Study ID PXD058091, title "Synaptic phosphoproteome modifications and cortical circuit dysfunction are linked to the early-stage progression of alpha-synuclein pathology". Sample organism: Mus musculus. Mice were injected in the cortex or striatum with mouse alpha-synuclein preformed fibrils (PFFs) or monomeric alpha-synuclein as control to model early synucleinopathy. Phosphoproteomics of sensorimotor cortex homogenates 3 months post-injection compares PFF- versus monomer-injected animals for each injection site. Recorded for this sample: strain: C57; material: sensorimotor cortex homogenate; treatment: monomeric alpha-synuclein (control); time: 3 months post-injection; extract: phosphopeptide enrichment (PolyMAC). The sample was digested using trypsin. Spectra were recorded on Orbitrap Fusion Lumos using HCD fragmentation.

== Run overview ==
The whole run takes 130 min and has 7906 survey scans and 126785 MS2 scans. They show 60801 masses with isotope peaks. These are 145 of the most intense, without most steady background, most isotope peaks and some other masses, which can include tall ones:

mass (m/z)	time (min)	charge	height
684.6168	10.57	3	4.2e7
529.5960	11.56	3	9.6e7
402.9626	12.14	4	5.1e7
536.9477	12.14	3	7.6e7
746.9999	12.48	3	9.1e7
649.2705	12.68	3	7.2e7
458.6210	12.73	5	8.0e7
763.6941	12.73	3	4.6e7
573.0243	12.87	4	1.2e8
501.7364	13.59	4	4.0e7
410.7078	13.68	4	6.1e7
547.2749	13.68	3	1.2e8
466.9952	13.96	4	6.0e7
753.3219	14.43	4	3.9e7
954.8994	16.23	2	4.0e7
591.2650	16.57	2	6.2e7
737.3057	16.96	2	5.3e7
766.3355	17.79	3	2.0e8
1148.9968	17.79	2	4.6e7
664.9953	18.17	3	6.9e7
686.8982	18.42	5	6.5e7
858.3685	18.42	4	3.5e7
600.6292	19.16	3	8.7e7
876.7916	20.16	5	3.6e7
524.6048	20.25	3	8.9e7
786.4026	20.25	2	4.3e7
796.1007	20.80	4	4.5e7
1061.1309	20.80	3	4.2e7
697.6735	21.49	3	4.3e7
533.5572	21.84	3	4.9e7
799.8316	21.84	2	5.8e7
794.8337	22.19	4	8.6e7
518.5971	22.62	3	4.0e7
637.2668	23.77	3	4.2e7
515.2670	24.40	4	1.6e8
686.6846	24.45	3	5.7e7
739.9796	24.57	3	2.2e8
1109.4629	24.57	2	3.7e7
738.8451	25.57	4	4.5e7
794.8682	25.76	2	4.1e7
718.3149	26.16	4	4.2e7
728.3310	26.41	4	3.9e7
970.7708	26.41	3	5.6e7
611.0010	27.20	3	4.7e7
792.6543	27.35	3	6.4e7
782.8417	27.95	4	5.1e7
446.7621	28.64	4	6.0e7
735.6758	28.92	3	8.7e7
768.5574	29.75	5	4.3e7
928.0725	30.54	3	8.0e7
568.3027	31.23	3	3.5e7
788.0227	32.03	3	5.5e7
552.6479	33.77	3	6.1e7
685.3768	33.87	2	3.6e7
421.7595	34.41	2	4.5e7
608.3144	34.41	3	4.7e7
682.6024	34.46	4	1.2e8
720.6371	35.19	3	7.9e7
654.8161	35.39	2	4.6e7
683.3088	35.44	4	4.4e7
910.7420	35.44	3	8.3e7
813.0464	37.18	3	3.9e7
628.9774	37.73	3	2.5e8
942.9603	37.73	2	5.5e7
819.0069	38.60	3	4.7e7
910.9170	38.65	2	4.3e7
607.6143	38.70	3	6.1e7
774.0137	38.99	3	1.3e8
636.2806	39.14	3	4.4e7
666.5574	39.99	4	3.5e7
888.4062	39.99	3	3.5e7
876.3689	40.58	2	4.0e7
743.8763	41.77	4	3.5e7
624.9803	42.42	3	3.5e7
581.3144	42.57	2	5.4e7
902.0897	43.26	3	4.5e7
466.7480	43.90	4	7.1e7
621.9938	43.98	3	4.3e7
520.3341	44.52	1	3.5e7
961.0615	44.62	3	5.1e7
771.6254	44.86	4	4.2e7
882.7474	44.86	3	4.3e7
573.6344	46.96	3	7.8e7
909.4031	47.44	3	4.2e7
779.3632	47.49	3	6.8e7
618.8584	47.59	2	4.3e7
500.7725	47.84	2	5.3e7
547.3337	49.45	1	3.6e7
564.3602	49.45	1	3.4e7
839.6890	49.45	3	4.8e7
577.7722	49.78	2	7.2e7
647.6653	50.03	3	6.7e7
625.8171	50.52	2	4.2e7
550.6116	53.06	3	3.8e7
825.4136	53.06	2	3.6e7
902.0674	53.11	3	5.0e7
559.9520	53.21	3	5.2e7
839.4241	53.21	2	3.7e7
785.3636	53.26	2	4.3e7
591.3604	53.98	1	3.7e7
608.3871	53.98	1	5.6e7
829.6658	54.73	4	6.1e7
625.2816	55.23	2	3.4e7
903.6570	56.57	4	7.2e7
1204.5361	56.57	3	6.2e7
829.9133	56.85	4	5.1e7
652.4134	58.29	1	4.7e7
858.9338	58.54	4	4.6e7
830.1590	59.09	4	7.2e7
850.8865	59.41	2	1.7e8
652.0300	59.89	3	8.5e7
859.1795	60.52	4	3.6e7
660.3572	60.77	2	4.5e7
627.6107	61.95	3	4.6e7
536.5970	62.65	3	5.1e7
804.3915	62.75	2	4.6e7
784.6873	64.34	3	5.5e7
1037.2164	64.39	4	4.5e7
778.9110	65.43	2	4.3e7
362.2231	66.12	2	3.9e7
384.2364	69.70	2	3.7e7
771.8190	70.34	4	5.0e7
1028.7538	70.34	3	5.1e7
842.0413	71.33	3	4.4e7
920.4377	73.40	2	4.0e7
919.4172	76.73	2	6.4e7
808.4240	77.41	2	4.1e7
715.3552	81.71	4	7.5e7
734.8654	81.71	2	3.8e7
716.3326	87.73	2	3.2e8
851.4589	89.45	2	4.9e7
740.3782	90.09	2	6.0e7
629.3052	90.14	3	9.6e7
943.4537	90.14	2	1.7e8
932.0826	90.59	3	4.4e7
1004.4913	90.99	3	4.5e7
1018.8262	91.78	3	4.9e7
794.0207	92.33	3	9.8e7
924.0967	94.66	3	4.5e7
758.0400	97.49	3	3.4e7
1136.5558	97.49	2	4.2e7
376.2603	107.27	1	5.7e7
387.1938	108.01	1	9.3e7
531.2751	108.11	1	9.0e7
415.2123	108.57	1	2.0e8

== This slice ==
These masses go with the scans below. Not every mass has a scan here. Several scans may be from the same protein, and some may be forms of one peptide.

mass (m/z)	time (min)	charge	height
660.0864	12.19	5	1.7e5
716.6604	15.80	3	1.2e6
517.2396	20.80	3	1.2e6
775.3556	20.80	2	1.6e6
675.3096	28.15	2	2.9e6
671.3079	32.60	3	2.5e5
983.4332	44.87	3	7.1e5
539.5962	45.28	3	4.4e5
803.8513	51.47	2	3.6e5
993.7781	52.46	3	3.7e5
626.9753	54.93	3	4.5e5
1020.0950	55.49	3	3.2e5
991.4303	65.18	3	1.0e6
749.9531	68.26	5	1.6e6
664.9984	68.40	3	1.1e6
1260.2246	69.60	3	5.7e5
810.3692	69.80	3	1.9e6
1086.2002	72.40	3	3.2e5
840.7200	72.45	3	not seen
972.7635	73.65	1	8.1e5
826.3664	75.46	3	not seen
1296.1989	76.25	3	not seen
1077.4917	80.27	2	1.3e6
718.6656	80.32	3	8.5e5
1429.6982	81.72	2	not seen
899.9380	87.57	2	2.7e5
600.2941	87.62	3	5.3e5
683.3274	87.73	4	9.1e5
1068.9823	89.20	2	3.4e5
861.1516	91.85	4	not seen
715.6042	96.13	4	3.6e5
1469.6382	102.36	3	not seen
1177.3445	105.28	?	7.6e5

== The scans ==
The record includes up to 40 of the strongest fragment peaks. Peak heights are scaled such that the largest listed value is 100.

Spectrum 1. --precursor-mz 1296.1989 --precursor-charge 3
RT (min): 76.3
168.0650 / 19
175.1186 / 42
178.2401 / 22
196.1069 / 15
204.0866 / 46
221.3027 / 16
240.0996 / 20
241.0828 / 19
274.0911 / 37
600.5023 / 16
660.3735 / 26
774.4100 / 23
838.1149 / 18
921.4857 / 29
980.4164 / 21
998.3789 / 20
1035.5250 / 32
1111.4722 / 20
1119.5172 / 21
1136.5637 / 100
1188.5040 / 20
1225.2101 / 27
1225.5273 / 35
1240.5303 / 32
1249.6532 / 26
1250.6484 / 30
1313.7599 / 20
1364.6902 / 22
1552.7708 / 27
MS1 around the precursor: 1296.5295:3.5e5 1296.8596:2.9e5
Proposed peptide: EQTGQMADHLEGLS[Phospho]S[Phospho]DDEETSTDITNFNLEKDR as its M+1 isotope, probability 0.30; or EQTGQMADHLEGLSS[Phospho]DDEET[Phospho]STDITNFNLEKDR as its M+1 isotope, probability 0.15; or EQTGQMADHLEGLS[Phospho]SDDEET[Phospho]STDITNFNLEKDR as its M+1 isotope, probability 0.15
Protein: PAX3- and PAX7-binding protein 1 (Paxbp1, P58501), if the peptide is right
Ion assignments (best match): 175.12 is y1+ | 660.37 is y5+ | 774.41 is y6+ | 921.49 is y7+ | 1035.53 is y8+ | 1136.56 is y9+ | 1249.65 is y10+ | 1364.69 is y11+ | 1552.77 is y13+ | 1111.47 is b10+ | 1240.53 is b11+ | 240.10 is b2-H2O+ | 241.08 is b2-NH3+ | 1250.65 is y10+ 13C

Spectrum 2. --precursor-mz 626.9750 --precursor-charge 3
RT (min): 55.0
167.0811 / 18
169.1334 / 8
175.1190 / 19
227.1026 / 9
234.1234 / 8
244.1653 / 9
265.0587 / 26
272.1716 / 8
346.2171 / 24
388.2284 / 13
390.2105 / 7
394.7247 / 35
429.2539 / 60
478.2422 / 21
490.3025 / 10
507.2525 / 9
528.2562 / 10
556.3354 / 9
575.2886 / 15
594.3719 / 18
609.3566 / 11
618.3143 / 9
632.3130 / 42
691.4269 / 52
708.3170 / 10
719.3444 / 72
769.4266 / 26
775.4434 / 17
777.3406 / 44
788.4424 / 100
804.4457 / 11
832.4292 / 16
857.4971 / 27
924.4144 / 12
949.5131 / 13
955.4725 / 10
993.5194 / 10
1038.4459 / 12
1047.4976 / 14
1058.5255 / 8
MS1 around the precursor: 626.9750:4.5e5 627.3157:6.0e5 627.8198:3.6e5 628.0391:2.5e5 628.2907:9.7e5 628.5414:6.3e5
Proposed peptide: SSS[Phospho]PIRLPEISGGQTNR, probability 0.70; or SS[Phospho]SPIRLPEISGGQTNR, probability 0.15; or S[Phospho]SSPIRLPEISGGQTNR, probability 0.10
Protein: 1-phosphatidylinositol 3-phosphate 5-kinase (Pikfyve, Q9Z1T6)
Ion assignments (best match): 175.12 is y1+ | 390.21 is y3+ | 575.29 is y5+ | 632.31 is y6+ | 719.34 is y7+ | 832.43 is y8+ | 1058.53 is y10+ | 769.43 is y14++ | 1047.50 is b9+ | 949.51 is b9-H3PO4+

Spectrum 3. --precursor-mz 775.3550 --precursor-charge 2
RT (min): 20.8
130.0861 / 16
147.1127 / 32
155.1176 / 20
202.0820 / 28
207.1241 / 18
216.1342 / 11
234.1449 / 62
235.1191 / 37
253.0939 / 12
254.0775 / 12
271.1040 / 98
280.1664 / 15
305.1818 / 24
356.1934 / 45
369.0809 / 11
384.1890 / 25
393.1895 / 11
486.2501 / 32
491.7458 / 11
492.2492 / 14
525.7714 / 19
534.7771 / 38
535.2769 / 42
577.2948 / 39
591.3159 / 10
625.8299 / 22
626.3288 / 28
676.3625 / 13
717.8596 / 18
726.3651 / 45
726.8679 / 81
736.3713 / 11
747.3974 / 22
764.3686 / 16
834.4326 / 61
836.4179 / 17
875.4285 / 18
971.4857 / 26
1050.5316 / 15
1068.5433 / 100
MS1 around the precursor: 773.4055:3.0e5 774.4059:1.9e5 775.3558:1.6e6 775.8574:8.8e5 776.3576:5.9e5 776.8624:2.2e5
Proposed peptide: SNS[Phospho]LPHSAVSNAASK, probability 0.99
Protein: WD repeat-containing protein 20 (Wdr20, Q3UWE6)
Ion assignments: 147.11 is y1+ | 234.14 is y2+ | 305.18 is y3+ | 577.29 is y6+ | 676.36 is y7+ | 747.40 is y8+ | 834.43 is y9+ | 971.49 is y10+ | 486.25 is y10++ | 1068.54 is y11+ | 534.78 is y11++ | 591.32 is y12++ | 202.08 is b2+ | 369.08 is b3+ | 130.09 is y1-NH3+ | 216.13 is y2-H2O+ | 1050.53 is y11-H2O+ | 525.77 is y11-H2O++ | 625.83 is y13-H3PO4++ | 271.10 is b3-H3PO4+ | 384.19 is b4-H3PO4+ | 726.37 is parent-H3PO4++ | 207.12 is PH-CO internal | 235.12 is PH internal | 393.19 is PHSA internal | 535.28 is y11++ 13C | 626.33 is y13-H3PO4++ 13C

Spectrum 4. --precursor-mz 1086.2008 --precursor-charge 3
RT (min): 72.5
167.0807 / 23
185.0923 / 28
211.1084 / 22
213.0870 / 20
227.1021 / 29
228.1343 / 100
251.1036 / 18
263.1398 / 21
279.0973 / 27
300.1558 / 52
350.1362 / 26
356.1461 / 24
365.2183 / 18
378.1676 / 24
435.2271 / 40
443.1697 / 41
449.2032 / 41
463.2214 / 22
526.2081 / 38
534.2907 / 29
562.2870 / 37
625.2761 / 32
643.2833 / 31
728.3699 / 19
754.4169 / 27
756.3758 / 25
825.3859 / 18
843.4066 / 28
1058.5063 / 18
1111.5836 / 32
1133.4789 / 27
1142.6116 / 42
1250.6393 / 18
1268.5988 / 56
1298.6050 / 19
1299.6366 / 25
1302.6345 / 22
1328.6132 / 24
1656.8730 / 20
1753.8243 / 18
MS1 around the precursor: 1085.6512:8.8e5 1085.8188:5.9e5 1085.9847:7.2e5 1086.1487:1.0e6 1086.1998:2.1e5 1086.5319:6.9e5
Proposed peptide: LADYVVPGC[Carbamidomethyl]QTVLSPTASEPDTTLTKTS[Phospho]PK, probability 0.40; or LADYVVPGC[Carbamidomethyl]QTVLSPTASEPDTTLTKT[Phospho]SPK, probability 0.05; or LADYVVPGC[Carbamidomethyl]QTVLSPTASEPDTTLT[Phospho]KTSPK, probability 0.05
Protein: HECT domain E3 ubiquitin protein ligase 4 (Hectd4, E9Q2E4), if the peptide is right
Ion assignments (best match): 1268.60 is y11+ | 1753.82 is y16+ | 1298.61 is y24++ | 300.16 is b3+ | 463.22 is b4+ | 562.29 is b5+ | 435.23 is a4+ | 534.29 is a5+

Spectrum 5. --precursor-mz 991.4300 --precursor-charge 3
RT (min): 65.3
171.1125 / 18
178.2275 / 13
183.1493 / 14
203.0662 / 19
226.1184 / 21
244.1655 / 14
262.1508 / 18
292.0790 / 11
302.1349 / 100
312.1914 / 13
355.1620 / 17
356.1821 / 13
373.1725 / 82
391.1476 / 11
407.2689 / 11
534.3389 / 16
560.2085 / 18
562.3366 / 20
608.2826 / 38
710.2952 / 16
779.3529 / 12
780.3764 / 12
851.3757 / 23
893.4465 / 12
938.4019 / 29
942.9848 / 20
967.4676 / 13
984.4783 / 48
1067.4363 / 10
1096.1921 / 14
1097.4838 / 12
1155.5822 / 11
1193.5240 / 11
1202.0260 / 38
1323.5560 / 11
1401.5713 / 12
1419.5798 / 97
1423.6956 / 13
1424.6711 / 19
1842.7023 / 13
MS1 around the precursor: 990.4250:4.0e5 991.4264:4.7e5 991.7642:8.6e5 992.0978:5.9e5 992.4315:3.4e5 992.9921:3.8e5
Proposed peptide: SDVAVPLTLHGYSDPGS[Phospho]EESGADC[Carbamidomethyl]SVSR, probability 0.90
Protein: MAP6 domain-containing protein 1 (Map6d1, Q14BB9)
Ion assignments: 262.15 is y2+ | 608.28 is y5+ | 851.38 is y8+ | 938.40 is y9+ | 1067.44 is y10+ | 203.07 is b2+ | 302.13 is b3+ | 373.17 is b4+ | 1419.58 is y14-H3PO4+ | 710.30 is y14-H3PO4++ | 1202.03 is y23-H3PO4++ | 355.16 is b4-H2O+ | 171.11 is VA internal | 312.19 is PLT internal | 562.34 is PLTLH internal

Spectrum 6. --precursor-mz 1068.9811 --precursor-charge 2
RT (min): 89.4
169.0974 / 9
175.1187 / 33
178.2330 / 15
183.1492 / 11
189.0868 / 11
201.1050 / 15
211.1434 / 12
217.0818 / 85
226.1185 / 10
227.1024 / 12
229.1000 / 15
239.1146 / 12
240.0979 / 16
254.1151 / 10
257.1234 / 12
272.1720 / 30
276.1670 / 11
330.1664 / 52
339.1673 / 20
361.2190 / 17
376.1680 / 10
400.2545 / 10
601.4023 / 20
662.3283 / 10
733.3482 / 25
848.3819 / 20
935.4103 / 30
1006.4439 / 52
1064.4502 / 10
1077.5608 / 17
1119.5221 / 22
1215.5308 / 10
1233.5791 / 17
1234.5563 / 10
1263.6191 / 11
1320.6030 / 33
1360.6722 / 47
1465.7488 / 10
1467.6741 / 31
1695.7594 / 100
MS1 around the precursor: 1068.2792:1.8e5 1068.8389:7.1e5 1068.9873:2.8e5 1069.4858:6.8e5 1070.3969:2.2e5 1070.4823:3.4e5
Proposed peptide: [Gln->pyro-Glu]-QSLNS[Phospho]PSPGETEMDLLVTR, probability 0.55; or [Gln->pyro-Glu]-QSLNSPS[Phospho]PGETEMDLLVTR, probability 0.35
Protein: RIKEN cDNA D430041D05 gene (D430041D05Rik, A0A2R8VKG2)
Ion assignments (best match): 175.12 is y1+ | 276.17 is y2+ | 601.40 is y5+ | 1077.56 is y9+ | 1263.62 is y11+ | 1360.67 is y12+

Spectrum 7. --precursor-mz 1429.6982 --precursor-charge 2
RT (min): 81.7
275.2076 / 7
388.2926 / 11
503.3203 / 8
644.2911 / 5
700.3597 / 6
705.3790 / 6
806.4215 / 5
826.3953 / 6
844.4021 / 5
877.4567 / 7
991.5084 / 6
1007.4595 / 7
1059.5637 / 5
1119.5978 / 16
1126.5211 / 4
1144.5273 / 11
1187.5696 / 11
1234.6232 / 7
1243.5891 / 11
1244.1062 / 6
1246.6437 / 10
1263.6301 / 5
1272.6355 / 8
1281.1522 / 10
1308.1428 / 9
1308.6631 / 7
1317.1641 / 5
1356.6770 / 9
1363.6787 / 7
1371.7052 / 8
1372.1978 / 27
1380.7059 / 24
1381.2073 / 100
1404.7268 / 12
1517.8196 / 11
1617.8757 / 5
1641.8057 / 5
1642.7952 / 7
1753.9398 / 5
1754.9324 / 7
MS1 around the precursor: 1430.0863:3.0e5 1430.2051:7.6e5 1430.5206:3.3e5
Proposed peptide: S[Phospho]LSTSGESLYHVLGLDKNATSDDIKK, probability 0.40; or SLS[Phospho]TSGESLYHVLGLDKNATSDDIKK, probability 0.20; or SLSTS[Phospho]GESLYHVLGLDKNATSDDIKK, probability 0.15; or SLSTSGES[Phospho]LYHVLGLDKNATSDDIKK, probability 0.10
Protein: DnaJ homolog subfamily C member 5 (Dnajc5, P60904)
Ion assignments (best match): 275.21 is y2+ | 388.29 is y3+ | 503.32 is y4+ | 705.38 is y6+ | 806.42 is y7+ | 877.46 is y8+ | 991.51 is y9+ | 1119.60 is y10+ | 1234.62 is y11+ | 1404.73 is y13+ | 1517.82 is y14+ | 1753.94 is y16+ | 1281.15 is y24-NH3++ | 644.29 is b7-H3PO4+ | 844.40 is b9-H3PO4+ | 1007.46 is b10-H3PO4+ | 1144.53 is b11-H3PO4+ | 1243.59 is b12-H3PO4+ | 1356.68 is b13-H3PO4+ | 1641.81 is b16-H3PO4+ | 1380.71 is parent-H3PO4++ | 1642.80 is b16-H3PO4+ 13C | 1754.93 is y16+ 13C

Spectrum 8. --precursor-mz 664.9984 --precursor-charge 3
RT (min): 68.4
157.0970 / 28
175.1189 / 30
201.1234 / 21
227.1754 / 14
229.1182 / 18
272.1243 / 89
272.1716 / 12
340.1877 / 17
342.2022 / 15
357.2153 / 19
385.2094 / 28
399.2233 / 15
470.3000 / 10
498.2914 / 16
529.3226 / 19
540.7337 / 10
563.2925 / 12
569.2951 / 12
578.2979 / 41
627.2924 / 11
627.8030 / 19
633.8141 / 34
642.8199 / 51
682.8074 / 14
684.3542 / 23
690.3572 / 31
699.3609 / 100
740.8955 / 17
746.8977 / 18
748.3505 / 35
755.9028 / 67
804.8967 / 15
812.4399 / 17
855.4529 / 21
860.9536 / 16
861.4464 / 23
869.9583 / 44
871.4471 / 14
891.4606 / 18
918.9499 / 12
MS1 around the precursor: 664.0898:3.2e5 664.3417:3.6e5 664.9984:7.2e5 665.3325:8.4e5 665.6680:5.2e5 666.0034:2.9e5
Proposed peptide: GVDLLLEGVQGESS[Phospho]PTRR, probability 0.80; or GVDLLLEGVQGES[Phospho]SPTRR, probability 0.15
Protein: Ribosomal protein S6 kinase delta-1 (Rps6kc1, Q8BLK9)
Ion assignments (best match): 175.12 is y1+ | 529.32 is y4+ | 627.29 is y11++ | 748.35 is y13++ | 804.90 is y14++ | 861.45 is y15++ | 918.95 is y16++ | 157.10 is b2+ | 272.12 is b3+ | 385.21 is b4+ | 498.29 is b5+ | 871.45 is y8-H3PO4+ | 540.73 is y9-NH3++ | 578.30 is y11-H3PO4++ | 642.82 is y12-H3PO4++ | 682.81 is y12-H2O++ | 699.36 is y13-H3PO4++ | 755.90 is y14-H3PO4++ | 812.44 is y15-H3PO4++ | 869.96 is y16-H3PO4++ | 860.95 is b17-H3PO4++ | 357.22 is a4+ | 470.30 is a5+ | 201.12 is DL-CO internal | 227.18 is LL internal | 229.12 is DL internal | 342.20 is DLL internal | 399.22 is LEGV internal

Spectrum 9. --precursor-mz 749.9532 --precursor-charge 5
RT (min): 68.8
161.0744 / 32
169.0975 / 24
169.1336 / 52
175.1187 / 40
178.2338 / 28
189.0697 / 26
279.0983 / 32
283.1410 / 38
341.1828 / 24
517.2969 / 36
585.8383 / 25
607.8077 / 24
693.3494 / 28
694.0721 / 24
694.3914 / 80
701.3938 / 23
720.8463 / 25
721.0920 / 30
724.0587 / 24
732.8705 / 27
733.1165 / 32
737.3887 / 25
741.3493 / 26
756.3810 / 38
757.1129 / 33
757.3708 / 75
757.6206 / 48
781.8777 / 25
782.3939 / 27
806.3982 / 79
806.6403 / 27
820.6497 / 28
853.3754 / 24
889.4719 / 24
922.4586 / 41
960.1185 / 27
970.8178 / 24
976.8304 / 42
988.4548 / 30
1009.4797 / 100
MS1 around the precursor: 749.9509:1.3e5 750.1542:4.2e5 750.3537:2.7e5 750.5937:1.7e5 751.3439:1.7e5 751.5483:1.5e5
Proposed peptide: unidentified

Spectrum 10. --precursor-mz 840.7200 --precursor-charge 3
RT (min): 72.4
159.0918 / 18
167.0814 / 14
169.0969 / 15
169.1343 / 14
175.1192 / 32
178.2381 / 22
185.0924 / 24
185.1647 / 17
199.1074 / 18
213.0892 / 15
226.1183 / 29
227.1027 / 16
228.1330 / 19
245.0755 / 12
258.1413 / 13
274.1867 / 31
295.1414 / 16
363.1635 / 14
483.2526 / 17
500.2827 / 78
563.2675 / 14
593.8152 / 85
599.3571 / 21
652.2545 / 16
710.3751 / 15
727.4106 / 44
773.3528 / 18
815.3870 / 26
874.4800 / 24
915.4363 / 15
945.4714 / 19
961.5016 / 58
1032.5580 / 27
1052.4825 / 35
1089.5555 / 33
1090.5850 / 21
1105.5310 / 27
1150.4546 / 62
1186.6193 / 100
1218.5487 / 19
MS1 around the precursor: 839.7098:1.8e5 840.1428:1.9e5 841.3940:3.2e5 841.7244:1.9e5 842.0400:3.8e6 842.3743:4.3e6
Proposed peptide: VVTTHS[Phospho]SGWDPSPGASFQVPEVR, probability 0.25; or VVTTHSS[Phospho]GWDPSPGASFQVPEVR, probability 0.25; or VVT[Phospho]THSSGWDPSPGASFQVPEVR, probability 0.20; or VVTT[Phospho]HSSGWDPSPGASFQVPEVR, probability 0.15
Protein: MAP6 domain-containing protein 1 (Map6d1, Q14BB9)
Ion assignments (best match): 175.12 is y1+ | 274.19 is y2+ | 500.28 is y4+ | 599.36 is y5+ | 727.41 is y6+ | 874.48 is y7+ | 961.50 is y8+ | 1032.56 is y9+ | 1089.56 is y10+ | 1186.62 is y11+ | 593.82 is y11++ | 1150.45 is b10+ | 483.25 is y4-NH3+ | 710.38 is y6-NH3+ | 1052.48 is b10-H3PO4+ | 167.08 is PS-H2O internal | 185.09 is PS internal | 199.11 is PE-CO internal | 213.09 is DP internal | 226.12 is PGA internal | 227.10 is PE internal | 228.13 is QV internal | 363.16 is SFQ internal | 159.09 is imm(W)

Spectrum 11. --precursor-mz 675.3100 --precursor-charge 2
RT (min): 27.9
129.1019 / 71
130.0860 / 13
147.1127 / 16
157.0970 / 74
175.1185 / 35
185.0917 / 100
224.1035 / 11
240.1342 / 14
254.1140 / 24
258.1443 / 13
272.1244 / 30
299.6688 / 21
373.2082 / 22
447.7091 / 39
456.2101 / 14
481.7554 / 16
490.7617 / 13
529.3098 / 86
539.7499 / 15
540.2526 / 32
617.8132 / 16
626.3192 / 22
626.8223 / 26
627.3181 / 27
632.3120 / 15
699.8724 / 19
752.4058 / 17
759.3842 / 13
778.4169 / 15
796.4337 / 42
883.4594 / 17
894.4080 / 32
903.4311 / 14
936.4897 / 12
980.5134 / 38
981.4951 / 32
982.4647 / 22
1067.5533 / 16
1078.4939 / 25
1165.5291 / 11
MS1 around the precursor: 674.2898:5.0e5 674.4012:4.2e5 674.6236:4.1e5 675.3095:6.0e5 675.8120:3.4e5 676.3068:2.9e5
Proposed peptide: SPSPSPTS[Phospho]PGSLR, probability 0.90; or SPSPSPT[Phospho]SPGSLR, probability 0.05
Protein: Serine/threonine-protein kinase DCLK1 (Dclk1, Q9JLM8)
Ion assignments (best match): 175.12 is y1+ | 529.31 is y5+ | 894.41 is y8+ | 447.71 is y8++ | 1078.49 is y10+ | 539.75 is y10++ | 1165.53 is y11+ | 185.09 is b2+ | 272.12 is b3+ | 456.21 is b5+ | 299.67 is y6-H3PO4++ | 796.43 is y8-H3PO4+ | 883.46 is y9-H3PO4+ | 980.51 is y10-H3PO4+ | 490.76 is y10-H3PO4++ | 1067.55 is y11-H3PO4+ | 254.11 is b3-H2O+ | 157.10 is a2+ | 626.32 is parent-H3PO4++ | 240.13 is GSL-H2O internal | 258.14 is GSL internal | 626.82 is parent-H3PO4++ 13C | 627.32 is parent-H3PO4++ 13C2

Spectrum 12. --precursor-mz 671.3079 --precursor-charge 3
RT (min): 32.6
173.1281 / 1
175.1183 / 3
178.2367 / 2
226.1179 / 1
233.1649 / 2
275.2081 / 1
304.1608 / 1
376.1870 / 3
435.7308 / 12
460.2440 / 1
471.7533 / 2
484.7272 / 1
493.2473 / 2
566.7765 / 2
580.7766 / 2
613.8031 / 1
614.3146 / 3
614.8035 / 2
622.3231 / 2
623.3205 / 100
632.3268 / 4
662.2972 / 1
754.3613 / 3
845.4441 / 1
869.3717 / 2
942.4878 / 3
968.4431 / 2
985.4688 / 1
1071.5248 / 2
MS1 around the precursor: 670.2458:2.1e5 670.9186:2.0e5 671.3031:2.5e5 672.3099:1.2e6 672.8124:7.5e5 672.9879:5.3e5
Proposed peptide: S[Phospho]PASTSSVNGTPGSQLSTPR as its M+1 isotope, probability 0.20; or SPAS[Phospho]TSSVN[Deamidated]GTPGSQLSTPR, probability 0.15; or SPASTSSVNGT[Phospho]PGSQLSTPR as its M+1 isotope, probability 0.10
Protein: Serine/threonine-protein kinase DCLK1 (Dclk1, Q9JLM8), if the peptide is right
Ion assignments (best match): 175.12 is y1+ | 460.24 is y4+ | 845.44 is y8+ | 942.49 is y9+ | 471.75 is y9++

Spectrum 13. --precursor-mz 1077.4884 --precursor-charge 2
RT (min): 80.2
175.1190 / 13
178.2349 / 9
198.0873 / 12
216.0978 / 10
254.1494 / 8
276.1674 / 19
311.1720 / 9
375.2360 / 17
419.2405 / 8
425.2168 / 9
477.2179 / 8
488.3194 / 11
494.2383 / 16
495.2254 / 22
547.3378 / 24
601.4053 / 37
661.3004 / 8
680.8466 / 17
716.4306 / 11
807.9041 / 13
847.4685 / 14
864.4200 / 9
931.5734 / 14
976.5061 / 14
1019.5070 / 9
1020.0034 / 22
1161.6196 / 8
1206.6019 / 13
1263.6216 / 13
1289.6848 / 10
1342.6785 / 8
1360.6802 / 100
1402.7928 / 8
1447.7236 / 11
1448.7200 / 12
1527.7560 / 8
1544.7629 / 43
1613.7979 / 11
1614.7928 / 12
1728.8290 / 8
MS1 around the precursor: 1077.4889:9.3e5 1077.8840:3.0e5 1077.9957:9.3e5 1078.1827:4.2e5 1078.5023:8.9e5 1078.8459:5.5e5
Proposed peptide: QSLNS[Phospho]PSPGETEMDLLVTR, probability 0.90
Protein: RIKEN cDNA D430041D05 gene (D430041D05Rik, A0A2R8VKG2)
Ion assignments: 175.12 is y1+ | 276.17 is y2+ | 375.24 is y3+ | 488.32 is y4+ | 601.41 is y5+ | 716.43 is y6+ | 847.47 is y7+ | 976.51 is y8+ | 1206.60 is y10+ | 1263.62 is y11+ | 1360.68 is y12+ | 680.85 is y12++ | 1447.72 is y13+ | 1544.76 is y14+ | 216.10 is b2+ | 1342.68 is y12-H2O+ | 1527.76 is y14-NH3+ | 1613.80 is y15-H3PO4+ | 864.42 is y16-H3PO4++ | 198.09 is b2-H2O+ | 311.17 is b3-H2O+ | 425.22 is b4-H2O+ | 1448.72 is y13+ 13C | 1614.79 is y15-H3PO4+ 13C

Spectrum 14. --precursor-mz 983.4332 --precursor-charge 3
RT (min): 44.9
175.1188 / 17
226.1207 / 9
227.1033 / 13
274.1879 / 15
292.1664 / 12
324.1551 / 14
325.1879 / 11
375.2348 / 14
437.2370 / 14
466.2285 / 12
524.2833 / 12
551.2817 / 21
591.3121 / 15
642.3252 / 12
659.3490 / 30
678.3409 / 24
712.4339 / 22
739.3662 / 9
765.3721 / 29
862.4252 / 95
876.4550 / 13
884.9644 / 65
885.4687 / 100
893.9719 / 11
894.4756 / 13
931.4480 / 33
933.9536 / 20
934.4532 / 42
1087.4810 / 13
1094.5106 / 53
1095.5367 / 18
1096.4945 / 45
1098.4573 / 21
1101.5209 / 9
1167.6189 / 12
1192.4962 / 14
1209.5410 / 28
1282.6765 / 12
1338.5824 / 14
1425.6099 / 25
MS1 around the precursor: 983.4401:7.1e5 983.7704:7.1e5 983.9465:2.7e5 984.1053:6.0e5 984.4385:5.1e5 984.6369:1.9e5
Proposed peptide: YKAQPAPPELNSESEDYS[Phospho]PSSSETVR, probability 0.99
Protein: Serine/threonine-protein kinase DCLK1 (Dclk1, Q9JLM8)
Ion assignments: 175.12 is y1+ | 274.19 is y2+ | 375.23 is y3+ | 591.31 is y5+ | 678.34 is y6+ | 765.37 is y7+ | 862.43 is y8+ | 1192.50 is y10+ | 292.17 is b2+ | 659.35 is b6+ | 931.45 is y9-H3PO4+ | 466.23 is y9-H3PO4++ | 1094.51 is y10-H3PO4+ | 1209.54 is y11-H3PO4+ | 1338.58 is y12-H3PO4+ | 1425.61 is y13-H3PO4+ | 1096.49 is y20-H3PO4++ | 642.33 is b6-NH3+ | 226.12 is QP internal | 227.10 is PE internal | 324.16 is PPE internal | 437.24 is PPEL internal | 551.28 is PPELN internal

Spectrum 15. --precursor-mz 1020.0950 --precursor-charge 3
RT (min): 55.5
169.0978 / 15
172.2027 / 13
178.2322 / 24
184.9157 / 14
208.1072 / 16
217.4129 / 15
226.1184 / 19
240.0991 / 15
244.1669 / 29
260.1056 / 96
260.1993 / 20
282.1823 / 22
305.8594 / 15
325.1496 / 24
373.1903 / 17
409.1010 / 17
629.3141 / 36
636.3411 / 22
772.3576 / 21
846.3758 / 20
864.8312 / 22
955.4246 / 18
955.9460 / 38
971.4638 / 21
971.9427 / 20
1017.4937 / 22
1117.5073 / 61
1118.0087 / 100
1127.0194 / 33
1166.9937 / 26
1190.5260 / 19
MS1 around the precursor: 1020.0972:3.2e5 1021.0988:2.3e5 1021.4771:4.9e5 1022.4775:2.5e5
Proposed peptide: unidentified

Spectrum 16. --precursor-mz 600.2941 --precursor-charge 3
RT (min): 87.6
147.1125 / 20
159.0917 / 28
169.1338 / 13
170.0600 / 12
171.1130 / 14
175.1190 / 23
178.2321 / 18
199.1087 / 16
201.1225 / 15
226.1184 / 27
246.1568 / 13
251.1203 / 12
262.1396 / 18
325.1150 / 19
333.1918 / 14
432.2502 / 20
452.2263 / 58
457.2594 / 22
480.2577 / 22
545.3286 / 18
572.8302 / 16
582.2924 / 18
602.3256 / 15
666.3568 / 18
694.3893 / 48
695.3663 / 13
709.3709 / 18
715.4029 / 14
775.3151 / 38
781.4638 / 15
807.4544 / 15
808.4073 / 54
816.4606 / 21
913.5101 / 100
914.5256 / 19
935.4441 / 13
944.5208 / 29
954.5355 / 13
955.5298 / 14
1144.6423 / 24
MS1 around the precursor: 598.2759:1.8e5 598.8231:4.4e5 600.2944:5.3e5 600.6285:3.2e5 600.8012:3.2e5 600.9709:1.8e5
Proposed peptide: LST[Phospho]SGESLYHVLGLDK, probability 0.65; or LS[Phospho]TSGESLYHVLGLDK, probability 0.20; or LSTS[Phospho]GESLYHVLGLDK, probability 0.10
Protein: DnaJ homolog subfamily C member 5 (Dnajc5, P60904)
Ion assignments (best match): 147.11 is y1+ | 262.14 is y2+ | 432.25 is y4+ | 545.33 is y5+ | 781.46 is y7+ | 944.52 is y8+ | 1144.64 is y10+ | 572.83 is y10++ | 709.37 is y13++ | 201.12 is b2+

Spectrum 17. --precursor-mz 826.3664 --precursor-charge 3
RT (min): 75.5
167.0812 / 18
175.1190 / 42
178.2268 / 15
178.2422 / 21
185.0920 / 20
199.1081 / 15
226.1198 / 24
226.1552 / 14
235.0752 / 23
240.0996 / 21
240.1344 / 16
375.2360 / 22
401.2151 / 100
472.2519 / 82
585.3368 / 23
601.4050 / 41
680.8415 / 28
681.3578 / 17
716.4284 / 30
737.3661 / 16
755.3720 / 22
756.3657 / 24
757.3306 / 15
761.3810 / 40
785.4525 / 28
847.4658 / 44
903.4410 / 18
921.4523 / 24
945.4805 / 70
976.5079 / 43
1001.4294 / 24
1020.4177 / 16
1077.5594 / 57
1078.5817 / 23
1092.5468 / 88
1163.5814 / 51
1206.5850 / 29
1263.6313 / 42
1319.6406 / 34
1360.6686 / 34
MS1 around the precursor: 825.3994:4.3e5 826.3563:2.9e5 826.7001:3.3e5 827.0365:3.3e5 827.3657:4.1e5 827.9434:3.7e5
Compared with scan 13, this peptide measures about 323.12 Da heavier. Shared peaks include that scan's y5+, y6+, y7+, y8+, y10+, y11+, y12+ and y12++.
Proposed peptide: SRQSLNS[Phospho]PS[Phospho]PGETEMDLLVTR, probability 0.60; or S[Phospho]RQSLNSPS[Phospho]PGETEMDLLVTR, probability 0.15; or SRQS[Phospho]LNSPS[Phospho]PGETEMDLLVTR, probability 0.10
Protein: RIKEN cDNA D430041D05 gene (D430041D05Rik, A0A2R8VKG2)
Ion assignments (best match): 175.12 is y1+ | 375.24 is y3+ | 601.41 is y5+ | 716.43 is y6+ | 847.47 is y7+ | 976.51 is y8+ | 1077.56 is y9+ | 1206.59 is y10+ | 1263.63 is y11+ | 1360.67 is y12+ | 680.84 is y12++ | 1001.43 is y17-NH3++ | 755.37 is b7-H3PO4+

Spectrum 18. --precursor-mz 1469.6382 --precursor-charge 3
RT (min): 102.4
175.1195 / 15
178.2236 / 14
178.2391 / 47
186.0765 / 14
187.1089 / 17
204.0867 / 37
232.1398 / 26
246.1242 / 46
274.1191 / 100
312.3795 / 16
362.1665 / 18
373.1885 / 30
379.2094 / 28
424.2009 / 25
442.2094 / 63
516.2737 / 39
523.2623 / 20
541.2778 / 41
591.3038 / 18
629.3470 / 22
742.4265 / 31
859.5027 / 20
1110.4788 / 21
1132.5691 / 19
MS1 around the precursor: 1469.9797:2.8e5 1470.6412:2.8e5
Proposed peptide: SWVSVVAFDPYTTSVEES[Phospho]DPMEFSGSDEDFQDLLHFGR as its M+1 isotope, probability 0.15; or SWVSVVAFDPYTTSVEESDPMEFSGS[Phospho]DEDFQDLLHFGR as its M+1 isotope, probability 0.10; or SWVSVVAFDPYTTS[Phospho]VEESDPMEFSGSDEDFQDLLHFGR as its M+1 isotope, probability 0.10; or SWVSVVAFDPYTTSVEESDPMEFS[Phospho]GSDEDFQDLLHFGR as its M+1 isotope, probability 0.10
Protein: WD repeat-containing protein 20 (Wdr20, Q3UWE6), if the peptide is right
Ion assignments (best match): 175.12 is y1+ | 232.14 is y2+ | 379.21 is y3+ | 516.27 is y4+ | 629.35 is y5+ | 742.43 is y6+ | 1132.57 is y9+ | 274.12 is b2+ | 373.19 is b3+ | 442.21 is b4-H2O+ | 541.28 is b5-H2O+ | 246.12 is a2+ | 187.11 is VS internal

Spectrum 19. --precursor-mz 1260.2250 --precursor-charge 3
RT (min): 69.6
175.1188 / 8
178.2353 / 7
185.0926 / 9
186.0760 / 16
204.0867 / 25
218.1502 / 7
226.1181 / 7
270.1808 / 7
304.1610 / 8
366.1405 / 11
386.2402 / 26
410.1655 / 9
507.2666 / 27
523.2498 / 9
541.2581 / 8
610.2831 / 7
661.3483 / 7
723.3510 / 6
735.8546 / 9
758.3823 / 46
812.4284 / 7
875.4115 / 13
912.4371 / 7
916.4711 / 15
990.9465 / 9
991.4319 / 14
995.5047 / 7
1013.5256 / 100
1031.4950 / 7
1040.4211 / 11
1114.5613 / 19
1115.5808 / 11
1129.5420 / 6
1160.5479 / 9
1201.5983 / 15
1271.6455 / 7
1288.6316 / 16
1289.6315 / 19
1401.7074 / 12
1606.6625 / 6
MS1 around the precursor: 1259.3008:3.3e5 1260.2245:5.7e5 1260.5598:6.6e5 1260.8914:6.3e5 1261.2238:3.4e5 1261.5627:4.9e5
Proposed peptide: unidentified

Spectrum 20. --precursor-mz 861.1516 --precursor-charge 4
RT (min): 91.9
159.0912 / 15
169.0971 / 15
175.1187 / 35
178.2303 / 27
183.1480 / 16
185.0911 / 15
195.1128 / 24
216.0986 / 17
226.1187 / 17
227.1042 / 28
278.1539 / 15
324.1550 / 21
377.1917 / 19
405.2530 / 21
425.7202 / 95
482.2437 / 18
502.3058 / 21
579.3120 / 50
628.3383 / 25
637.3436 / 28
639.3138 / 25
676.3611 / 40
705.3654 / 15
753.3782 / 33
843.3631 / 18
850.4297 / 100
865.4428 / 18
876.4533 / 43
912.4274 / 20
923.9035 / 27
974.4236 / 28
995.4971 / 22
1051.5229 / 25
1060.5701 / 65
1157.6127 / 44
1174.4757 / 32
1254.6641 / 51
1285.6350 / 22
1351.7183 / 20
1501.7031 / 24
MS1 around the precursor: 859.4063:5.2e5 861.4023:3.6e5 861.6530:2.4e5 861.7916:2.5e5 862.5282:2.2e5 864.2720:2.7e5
Proposed peptide: GSSIHS[Phospho]GPEELPT[Phospho]PPEPAFPPPPLPPWASHR, probability 0.40; or GSS[Phospho]IHSGPEELPT[Phospho]PPEPAFPPPPLPPWASHR, probability 0.25; or GS[Phospho]SIHSGPEELPT[Phospho]PPEPAFPPPPLPPWASHR, probability 0.20
Protein: Rab11 family-interacting protein 5 (Rab11fip5, Q6ZQ33)
Ion assignments (best match): 175.12 is y1+ | 753.38 is y6+ | 377.19 is y6++ | 850.43 is y7+ | 425.72 is y7++ | 1060.57 is y9+ | 1157.61 is y10+ | 579.31 is y10++ | 1254.66 is y11+ | 1351.72 is y12+ | 676.36 is y12++ | 482.24 is b5+ | 1174.48 is b11+ | 169.10 is PA internal | 195.11 is PP internal | 227.10 is PE internal | 324.16 is PPE internal | 639.31 is PPEPAF internal | 159.09 is imm(W)

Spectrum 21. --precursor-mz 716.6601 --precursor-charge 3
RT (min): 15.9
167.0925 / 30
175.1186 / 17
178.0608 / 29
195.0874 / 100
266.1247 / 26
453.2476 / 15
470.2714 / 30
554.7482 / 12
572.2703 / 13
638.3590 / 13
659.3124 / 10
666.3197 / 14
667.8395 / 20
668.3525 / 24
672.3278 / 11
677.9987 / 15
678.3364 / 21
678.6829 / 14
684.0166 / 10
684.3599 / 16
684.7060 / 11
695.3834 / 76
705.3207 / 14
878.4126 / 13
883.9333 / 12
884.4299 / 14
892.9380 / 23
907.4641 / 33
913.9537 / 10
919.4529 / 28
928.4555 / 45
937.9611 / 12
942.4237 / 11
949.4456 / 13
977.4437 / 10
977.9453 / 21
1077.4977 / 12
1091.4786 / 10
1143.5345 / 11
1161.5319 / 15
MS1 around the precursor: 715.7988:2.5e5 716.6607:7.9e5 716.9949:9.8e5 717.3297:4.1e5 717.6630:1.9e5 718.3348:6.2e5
Proposed peptide: GHAGGQRPEPSS[Phospho]PDGPAPPTR, probability 0.70; or GHAGGQRPEPS[Phospho]SPDGPAPPTR, probability 0.20
Protein: GTP-binding protein REM 2 (Rem2, Q8VEL9)
Ion assignments (best match): 175.12 is y1+ | 470.27 is y4+ | 638.36 is y6+ | 695.38 is y7+ | 907.46 is y9+ | 977.44 is y19++ | 195.09 is b2+ | 266.12 is b3+ | 453.25 is y4-NH3+ | 892.94 is y18-H3PO4++ | 928.46 is y19-H3PO4++ | 1143.53 is b12-H3PO4+ | 572.27 is b12-H3PO4++ | 167.09 is a2+ | 977.95 is y19++ 13C

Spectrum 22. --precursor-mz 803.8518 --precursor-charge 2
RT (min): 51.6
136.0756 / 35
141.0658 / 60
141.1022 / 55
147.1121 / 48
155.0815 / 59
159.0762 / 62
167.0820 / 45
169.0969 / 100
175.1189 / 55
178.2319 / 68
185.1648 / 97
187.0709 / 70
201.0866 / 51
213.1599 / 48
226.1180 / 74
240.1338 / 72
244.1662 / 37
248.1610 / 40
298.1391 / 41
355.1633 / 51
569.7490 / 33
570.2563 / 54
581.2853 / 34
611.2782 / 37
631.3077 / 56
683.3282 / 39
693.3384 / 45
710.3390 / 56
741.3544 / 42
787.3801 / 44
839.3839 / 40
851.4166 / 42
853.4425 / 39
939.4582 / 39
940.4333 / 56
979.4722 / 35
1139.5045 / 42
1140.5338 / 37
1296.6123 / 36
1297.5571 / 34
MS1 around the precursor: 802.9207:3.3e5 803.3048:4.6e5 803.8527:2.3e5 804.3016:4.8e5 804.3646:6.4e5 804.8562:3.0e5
Proposed peptide: VLGTS[Phospho]ETEEGFETK, probability 0.90; or VLGT[Phospho]SETEEGFETK, probability 0.05
Protein: Rab11 family-interacting protein 5 (Rab11fip5, Q6ZQ33)
Ion assignments (best match): 147.11 is y1+ | 248.16 is y2+ | 581.29 is y5+ | 710.34 is y6+ | 839.38 is y7+ | 940.43 is y8+ | 213.16 is b2+ | 569.75 is y10-H3PO4++ | 185.16 is a2+

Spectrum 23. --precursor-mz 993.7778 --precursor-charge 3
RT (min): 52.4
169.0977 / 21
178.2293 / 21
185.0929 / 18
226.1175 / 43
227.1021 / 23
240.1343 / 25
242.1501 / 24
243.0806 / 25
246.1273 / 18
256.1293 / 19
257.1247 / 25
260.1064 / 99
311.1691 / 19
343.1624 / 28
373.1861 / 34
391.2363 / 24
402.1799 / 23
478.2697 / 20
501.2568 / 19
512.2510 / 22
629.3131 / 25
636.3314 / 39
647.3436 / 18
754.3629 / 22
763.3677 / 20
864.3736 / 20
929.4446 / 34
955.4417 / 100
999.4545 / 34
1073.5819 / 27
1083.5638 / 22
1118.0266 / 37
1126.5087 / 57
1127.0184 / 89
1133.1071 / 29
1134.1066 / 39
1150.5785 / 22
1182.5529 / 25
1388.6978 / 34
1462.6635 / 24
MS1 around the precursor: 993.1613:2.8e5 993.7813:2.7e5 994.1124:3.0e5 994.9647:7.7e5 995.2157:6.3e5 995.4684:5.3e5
Proposed peptide: VC[Carbamidomethyl]LQQPSASPQGGSSFES[Phospho]RGSDTGSMLK as its M+1 isotope, probability 0.30; or VC[Carbamidomethyl]LQQPSASPQGGSSFESRGS[Phospho]DTGSMLK as its M+1 isotope, probability 0.25; or VC[Carbamidomethyl]LQQPSASPQGGSS[Phospho]FESRGSDTGSMLK as its M+1 isotope, probability 0.15; or VC[Carbamidomethyl]LQQPSASPQGGS[Phospho]SFESRGSDTGSMLK as its M+1 isotope, probability 0.15
Protein: Ribosomal protein S6 kinase delta-1 (Rps6kc1, Q8BLK9)
Ion assignments (best match): 391.24 is y3+ | 478.27 is y4+ | 636.33 is y6+ | 260.11 is b2+ | 373.19 is b3+ | 501.26 is b4+ | 629.31 is b5+ | 955.44 is y19-H3PO4++ | 1126.51 is y23-H3PO4++ | 256.13 is PSA internal | 343.16 is PSAS internal | 402.18 is C[Carbamidomethyl]LQ internal | 1127.02 is y23-H3PO4++ 13C

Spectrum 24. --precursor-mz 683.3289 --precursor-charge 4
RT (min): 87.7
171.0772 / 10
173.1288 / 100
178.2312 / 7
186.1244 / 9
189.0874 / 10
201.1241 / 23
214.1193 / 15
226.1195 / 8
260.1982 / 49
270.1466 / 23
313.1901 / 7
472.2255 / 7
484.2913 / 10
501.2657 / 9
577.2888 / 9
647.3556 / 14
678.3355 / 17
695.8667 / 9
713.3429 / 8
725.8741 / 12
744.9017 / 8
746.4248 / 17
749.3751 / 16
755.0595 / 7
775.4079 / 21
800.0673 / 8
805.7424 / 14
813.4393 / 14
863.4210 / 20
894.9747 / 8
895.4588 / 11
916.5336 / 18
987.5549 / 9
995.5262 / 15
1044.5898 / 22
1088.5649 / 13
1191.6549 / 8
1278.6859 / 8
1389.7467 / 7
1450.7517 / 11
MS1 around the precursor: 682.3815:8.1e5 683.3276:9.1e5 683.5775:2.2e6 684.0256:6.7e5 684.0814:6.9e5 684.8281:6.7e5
Proposed peptide: SLS[Phospho]TSGESLYHVLGLDKNATSDDIK, probability 0.35; or SLSTSGES[Phospho]LYHVLGLDKNATSDDIK, probability 0.20; or SLSTS[Phospho]GESLYHVLGLDKNATSDDIK, probability 0.20; or SLST[Phospho]SGESLYHVLGLDKNATSDDIK, probability 0.10
Protein: DnaJ homolog subfamily C member 5 (Dnajc5, P60904)
Ion assignments (best match): 260.20 is y2+ | 577.29 is y5+ | 678.34 is y6+ | 749.38 is y7+ | 863.42 is y8+ | 1389.75 is y13+ | 744.90 is y14++ | 813.44 is y15++ | 894.97 is y16++ | 201.12 is b2+ | 270.15 is b3-H3PO4+ | 173.13 is a2+
Likely co-fragmented peptide: TSVNVVGDSFGAGIVYHLSK (3+), giving 189.09 is b2+ | 484.29 is y4+ | 647.36 is y5+ | 746.42 is y6+ | 916.53 is y8+ | 1044.59 is y10+ | 1450.75 is y14+

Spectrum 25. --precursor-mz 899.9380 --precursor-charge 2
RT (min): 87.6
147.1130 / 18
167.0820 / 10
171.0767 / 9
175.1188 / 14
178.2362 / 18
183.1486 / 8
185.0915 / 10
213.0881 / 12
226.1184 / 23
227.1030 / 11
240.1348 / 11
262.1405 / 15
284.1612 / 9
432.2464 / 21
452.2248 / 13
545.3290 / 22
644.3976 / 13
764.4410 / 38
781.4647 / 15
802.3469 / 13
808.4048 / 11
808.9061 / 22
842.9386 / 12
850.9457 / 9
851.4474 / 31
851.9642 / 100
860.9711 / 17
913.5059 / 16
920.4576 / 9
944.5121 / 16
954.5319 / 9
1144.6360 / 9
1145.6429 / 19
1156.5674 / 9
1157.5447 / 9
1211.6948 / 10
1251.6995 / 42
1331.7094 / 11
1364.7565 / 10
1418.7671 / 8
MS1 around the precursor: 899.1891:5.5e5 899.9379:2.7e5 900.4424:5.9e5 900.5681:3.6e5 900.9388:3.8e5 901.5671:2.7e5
Proposed peptide: LS[Phospho]TSGESLYHVLGLDK, probability 0.40; or LST[Phospho]SGESLYHVLGLDK, probability 0.30; or LSTS[Phospho]GESLYHVLGLDK, probability 0.25
Protein: DnaJ homolog subfamily C member 5 (Dnajc5, P60904)
Ion assignments (best match): 147.11 is y1+ | 262.14 is y2+ | 432.25 is y4+ | 545.33 is y5+ | 644.40 is y6+ | 781.46 is y7+ | 944.51 is y8+ | 1144.64 is y10+ | 284.16 is b3-H3PO4+ | 1156.57 is b11-H3PO4+ | 850.95 is parent-H3PO4++

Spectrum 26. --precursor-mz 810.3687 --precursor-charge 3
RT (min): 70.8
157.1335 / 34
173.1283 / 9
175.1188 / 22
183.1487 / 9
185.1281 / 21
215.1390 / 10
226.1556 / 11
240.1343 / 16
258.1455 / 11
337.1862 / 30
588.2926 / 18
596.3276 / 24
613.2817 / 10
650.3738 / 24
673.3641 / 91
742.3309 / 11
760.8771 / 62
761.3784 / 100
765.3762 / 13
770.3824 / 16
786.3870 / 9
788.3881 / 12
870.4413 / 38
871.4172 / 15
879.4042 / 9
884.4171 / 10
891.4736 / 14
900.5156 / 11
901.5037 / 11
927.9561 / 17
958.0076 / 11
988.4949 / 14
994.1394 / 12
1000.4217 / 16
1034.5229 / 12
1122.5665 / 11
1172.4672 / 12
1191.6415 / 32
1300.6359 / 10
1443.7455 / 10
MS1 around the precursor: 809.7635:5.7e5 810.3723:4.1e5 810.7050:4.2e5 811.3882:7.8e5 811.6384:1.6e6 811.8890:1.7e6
Proposed peptide: ALFTLEDGDS[Phospho]PSQSLDPGESKR, probability 0.65; or ALFT[Phospho]LEDGDSPSQSLDPGESKR, probability 0.20
Protein: Ribosomal protein S6 kinase delta-1 (Rps6kc1, Q8BLK9)
Ion assignments (best match): 175.12 is y1+ | 673.36 is y6+ | 337.19 is y6++ | 788.39 is y7+ | 988.49 is y9+ | 1300.64 is y12+ | 185.13 is b2+ | 770.38 is y7-H2O+ | 157.13 is a2+

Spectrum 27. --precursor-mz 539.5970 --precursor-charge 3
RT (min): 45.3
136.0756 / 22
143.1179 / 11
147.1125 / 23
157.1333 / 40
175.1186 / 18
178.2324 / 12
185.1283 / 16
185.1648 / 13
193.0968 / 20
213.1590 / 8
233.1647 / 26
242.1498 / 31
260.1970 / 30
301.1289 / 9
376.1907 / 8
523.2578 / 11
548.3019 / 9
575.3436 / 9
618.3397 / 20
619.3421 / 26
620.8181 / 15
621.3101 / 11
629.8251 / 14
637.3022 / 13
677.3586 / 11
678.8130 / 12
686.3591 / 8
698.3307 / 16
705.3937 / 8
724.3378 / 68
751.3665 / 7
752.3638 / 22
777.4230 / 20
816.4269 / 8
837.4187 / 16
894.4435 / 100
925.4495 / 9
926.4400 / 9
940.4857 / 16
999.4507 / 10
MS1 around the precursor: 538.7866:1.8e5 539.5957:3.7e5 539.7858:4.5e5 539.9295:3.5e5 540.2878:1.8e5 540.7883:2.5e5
Proposed peptide: FLNRSS[Phospho]QESLDIK, probability 0.65; or FLNRS[Phospho]SQESLDIK, probability 0.15; or FLNRSSQES[Phospho]LDIK, probability 0.10
Protein: Ribosomal protein S6 kinase delta-1 (Rps6kc1, Q8BLK9)
Ion assignments (best match): 147.11 is y1+ | 260.20 is y2+ | 575.34 is y5+ | 999.45 is y8+ | 678.81 is y11++ | 618.34 is b5+ | 629.83 is y11-H3PO4++ | 233.16 is a2+

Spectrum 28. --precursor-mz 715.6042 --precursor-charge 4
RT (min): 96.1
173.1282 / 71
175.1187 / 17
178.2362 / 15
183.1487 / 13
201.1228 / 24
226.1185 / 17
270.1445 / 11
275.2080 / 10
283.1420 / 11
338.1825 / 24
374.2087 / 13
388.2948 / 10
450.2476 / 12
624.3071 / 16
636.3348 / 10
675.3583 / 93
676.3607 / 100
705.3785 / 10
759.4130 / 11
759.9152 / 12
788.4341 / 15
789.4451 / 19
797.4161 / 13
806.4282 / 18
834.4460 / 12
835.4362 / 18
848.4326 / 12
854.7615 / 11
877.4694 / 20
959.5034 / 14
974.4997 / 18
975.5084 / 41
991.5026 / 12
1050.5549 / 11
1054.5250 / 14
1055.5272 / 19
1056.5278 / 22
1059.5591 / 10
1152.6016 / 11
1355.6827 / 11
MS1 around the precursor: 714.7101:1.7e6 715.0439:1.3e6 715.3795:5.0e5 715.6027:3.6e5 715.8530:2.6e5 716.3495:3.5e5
Proposed peptide: SLSTSGESLY[Phospho]HVLGLDKNATSDDIKK as its M+1 isotope, probability 0.45; or SLS[Phospho]TSGESLYHVLGLDKNATSDDIKK as its M+1 isotope, probability 0.15; or SLSTSGES[Phospho]LYHVLGLDKNATSDDIKK as its M+1 isotope, probability 0.10; or SLSTS[Phospho]GESLYHVLGLDKNATSDDIKK as its M+1 isotope, probability 0.10
Protein: DnaJ homolog subfamily C member 5 (Dnajc5, P60904)
Ion assignments (best match): 275.21 is y2+ | 388.29 is y3+ | 705.38 is y6+ | 806.43 is y7+ | 877.47 is y8+ | 991.50 is y9+ | 759.41 is y14++ | 1055.53 is y18++ | 201.12 is b2+ | 270.14 is b3-H2O+ | 173.13 is a2+ | 759.92 is y14++ 13C

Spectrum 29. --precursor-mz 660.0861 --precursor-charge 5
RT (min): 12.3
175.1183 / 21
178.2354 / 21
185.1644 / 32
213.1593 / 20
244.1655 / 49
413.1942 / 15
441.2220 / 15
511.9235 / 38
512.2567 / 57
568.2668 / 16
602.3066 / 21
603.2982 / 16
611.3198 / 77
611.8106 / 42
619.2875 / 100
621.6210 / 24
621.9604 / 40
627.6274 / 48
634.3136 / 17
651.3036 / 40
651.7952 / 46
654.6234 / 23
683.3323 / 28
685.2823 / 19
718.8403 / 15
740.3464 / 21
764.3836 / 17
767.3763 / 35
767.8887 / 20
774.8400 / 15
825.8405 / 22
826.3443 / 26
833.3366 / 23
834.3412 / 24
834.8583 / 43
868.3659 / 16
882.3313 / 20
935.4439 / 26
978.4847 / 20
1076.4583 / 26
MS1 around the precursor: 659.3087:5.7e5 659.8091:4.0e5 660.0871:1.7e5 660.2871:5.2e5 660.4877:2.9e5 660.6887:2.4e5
Proposed peptide: GGSSEELHDS[Phospho]PRDNSDPAKPGNERQDHER, probability 0.30; or GGSS[Phospho]EELHDSPRDNSDPAKPGNERQDHER, probability 0.15; or GGS[Phospho]SEELHDSPRDNSDPAKPGNERQDHER, probability 0.10
Protein: Hepatoma-derived growth factor-related protein 2 (Hdgfl2, Q3UMU9), if the peptide is right
Ion assignments (best match): 175.12 is y1+ | 441.22 is y3+ | 619.29 is y10++ | 413.19 is y10+++ | 683.33 is y11++ | 718.84 is y12++ | 767.38 is y13++ | 511.92 is y13+++ | 882.33 is b16++ | 833.34 is b16-H3PO4++ | 512.26 is y13+++ 13C

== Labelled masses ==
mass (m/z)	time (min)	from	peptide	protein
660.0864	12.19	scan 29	GGSSEELHDS[Phospho]PRDNSDPAKPGNERQDHER (only a guess)	Hdgfl2, if the peptide is right
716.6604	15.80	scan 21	GHAGGQRPEPSS[Phospho]PDGPAPPTR (site uncertain)	Rem2
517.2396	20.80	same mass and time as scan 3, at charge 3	SNS[Phospho]LPHSAVSNAASK	Wdr20
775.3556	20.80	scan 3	SNS[Phospho]LPHSAVSNAASK	Wdr20
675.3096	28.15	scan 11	SPSPSPTS[Phospho]PGSLR (site uncertain)	Dclk1
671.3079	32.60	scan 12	S[Phospho]PASTSSVNGTPGSQLSTPR as its M+1 isotope (only a guess)	Dclk1, if the peptide is right
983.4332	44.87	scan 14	YKAQPAPPELNSESEDYS[Phospho]PSSSETVR	Dclk1
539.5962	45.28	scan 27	FLNRSS[Phospho]QESLDIK (site uncertain)	Rps6kc1
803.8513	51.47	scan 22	VLGTS[Phospho]ETEEGFETK (site uncertain)	Rab11fip5
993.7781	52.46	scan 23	VC[Carbamidomethyl]LQQPSASPQGGSSFES[Phospho]RGSDTGSMLK as its M+1 isotope (site uncertain)	Rps6kc1
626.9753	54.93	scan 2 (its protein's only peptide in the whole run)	SSS[Phospho]PIRLPEISGGQTNR (site uncertain)	Pikfyve (rests on one peptide)
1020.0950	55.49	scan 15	no label	-
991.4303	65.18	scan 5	SDVAVPLTLHGYSDPGS[Phospho]EESGADC[Carbamidomethyl]SVSR	Map6d1
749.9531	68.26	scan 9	no label	-
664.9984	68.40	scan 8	GVDLLLEGVQGESS[Phospho]PTRR (site uncertain)	Rps6kc1
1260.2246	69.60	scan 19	no label	-
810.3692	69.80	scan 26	ALFTLEDGDS[Phospho]PSQSLDPGESKR (site uncertain)	Rps6kc1
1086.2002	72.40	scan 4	LADYVVPGC[Carbamidomethyl]QTVLSPTASEPDTTLTKTS[Phospho]PK (only a guess)	Hectd4, if the peptide is right
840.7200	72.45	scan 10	VVTTHS[Phospho]SGWDPSPGASFQVPEVR (site uncertain)	Map6d1
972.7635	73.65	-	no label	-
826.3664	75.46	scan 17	SRQSLNS[Phospho]PS[Phospho]PGETEMDLLVTR (site uncertain)	RIKEN cDNA D430041D05 gene (A0A2R8VKG2)
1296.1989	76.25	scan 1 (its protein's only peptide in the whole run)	EQTGQMADHLEGLS[Phospho]S[Phospho]DDEETSTDITNFNLEKDR as its M+1 isotope (only a guess)	Paxbp1, if the peptide is right (rests on one peptide)
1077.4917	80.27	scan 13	QSLNS[Phospho]PSPGETEMDLLVTR	RIKEN cDNA D430041D05 gene (A0A2R8VKG2)
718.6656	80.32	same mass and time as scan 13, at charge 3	QSLNS[Phospho]PSPGETEMDLLVTR	RIKEN cDNA D430041D05 gene (A0A2R8VKG2)
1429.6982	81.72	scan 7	S[Phospho]LSTSGESLYHVLGLDKNATSDDIKK (site uncertain)	Dnajc5
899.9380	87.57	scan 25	LS[Phospho]TSGESLYHVLGLDK (site uncertain)	Dnajc5
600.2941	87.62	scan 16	LST[Phospho]SGESLYHVLGLDK (site uncertain)	Dnajc5
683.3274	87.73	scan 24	SLS[Phospho]TSGESLYHVLGLDKNATSDDIK (site uncertain)	Dnajc5
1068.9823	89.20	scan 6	[Gln->pyro-Glu]-QSLNS[Phospho]PSPGETEMDLLVTR (site uncertain)	RIKEN cDNA D430041D05 gene (A0A2R8VKG2)
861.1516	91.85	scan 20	GSSIHS[Phospho]GPEELPT[Phospho]PPEPAFPPPPLPPWASHR (site uncertain)	Rab11fip5
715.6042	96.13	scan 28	SLSTSGESLY[Phospho]HVLGLDKNATSDDIKK as its M+1 isotope (site uncertain)	Dnajc5
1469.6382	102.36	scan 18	SWVSVVAFDPYTTSVEES[Phospho]DPMEFSGSDEDFQDLLHFGR as its M+1 isotope (only a guess)	Wdr20, if the peptide is right
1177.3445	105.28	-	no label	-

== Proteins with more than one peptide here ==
- Scans 5 and 10: 2 peptides of MAP6 domain-containing protein 1 (Map6d1, Q14BB9). These scans cover residues 22-49 and 149-171 of its 191 residues.
- Scans 6, 13 and 17: 2 peptides of RIKEN cDNA D430041D05 gene (D430041D05Rik, A0A2R8VKG2). These scans cover residues 1723-1743 of its 2099 residues.
- Scans 7, 16, 24, 25 and 28: 3 peptides of DnaJ homolog subfamily C member 5 (Dnajc5, P60904). These scans cover residues 8-33 of its 198 residues.
- Scans 8, 23, 26 and 27: 4 peptides of Ribosomal protein S6 kinase delta-1 (Rps6kc1, Q8BLK9). These scans cover residues 268-285, 418-430, 440-467 and 625-646 of its 1056 residues.
- Scans 11 and 14: 2 peptides of Serine/threonine-protein kinase DCLK1 (Dclk1, Q9JLM8). These scans cover residues 330-342 and 725-750 of its 756 residues. Scan 12 may belong here too.
- Scans 20 and 22: 2 peptides of Rab11 family-interacting protein 5 (Rab11fip5, Q6ZQ33). These scans cover residues 1034-1047 and 1116-1146 of its 1353 residues.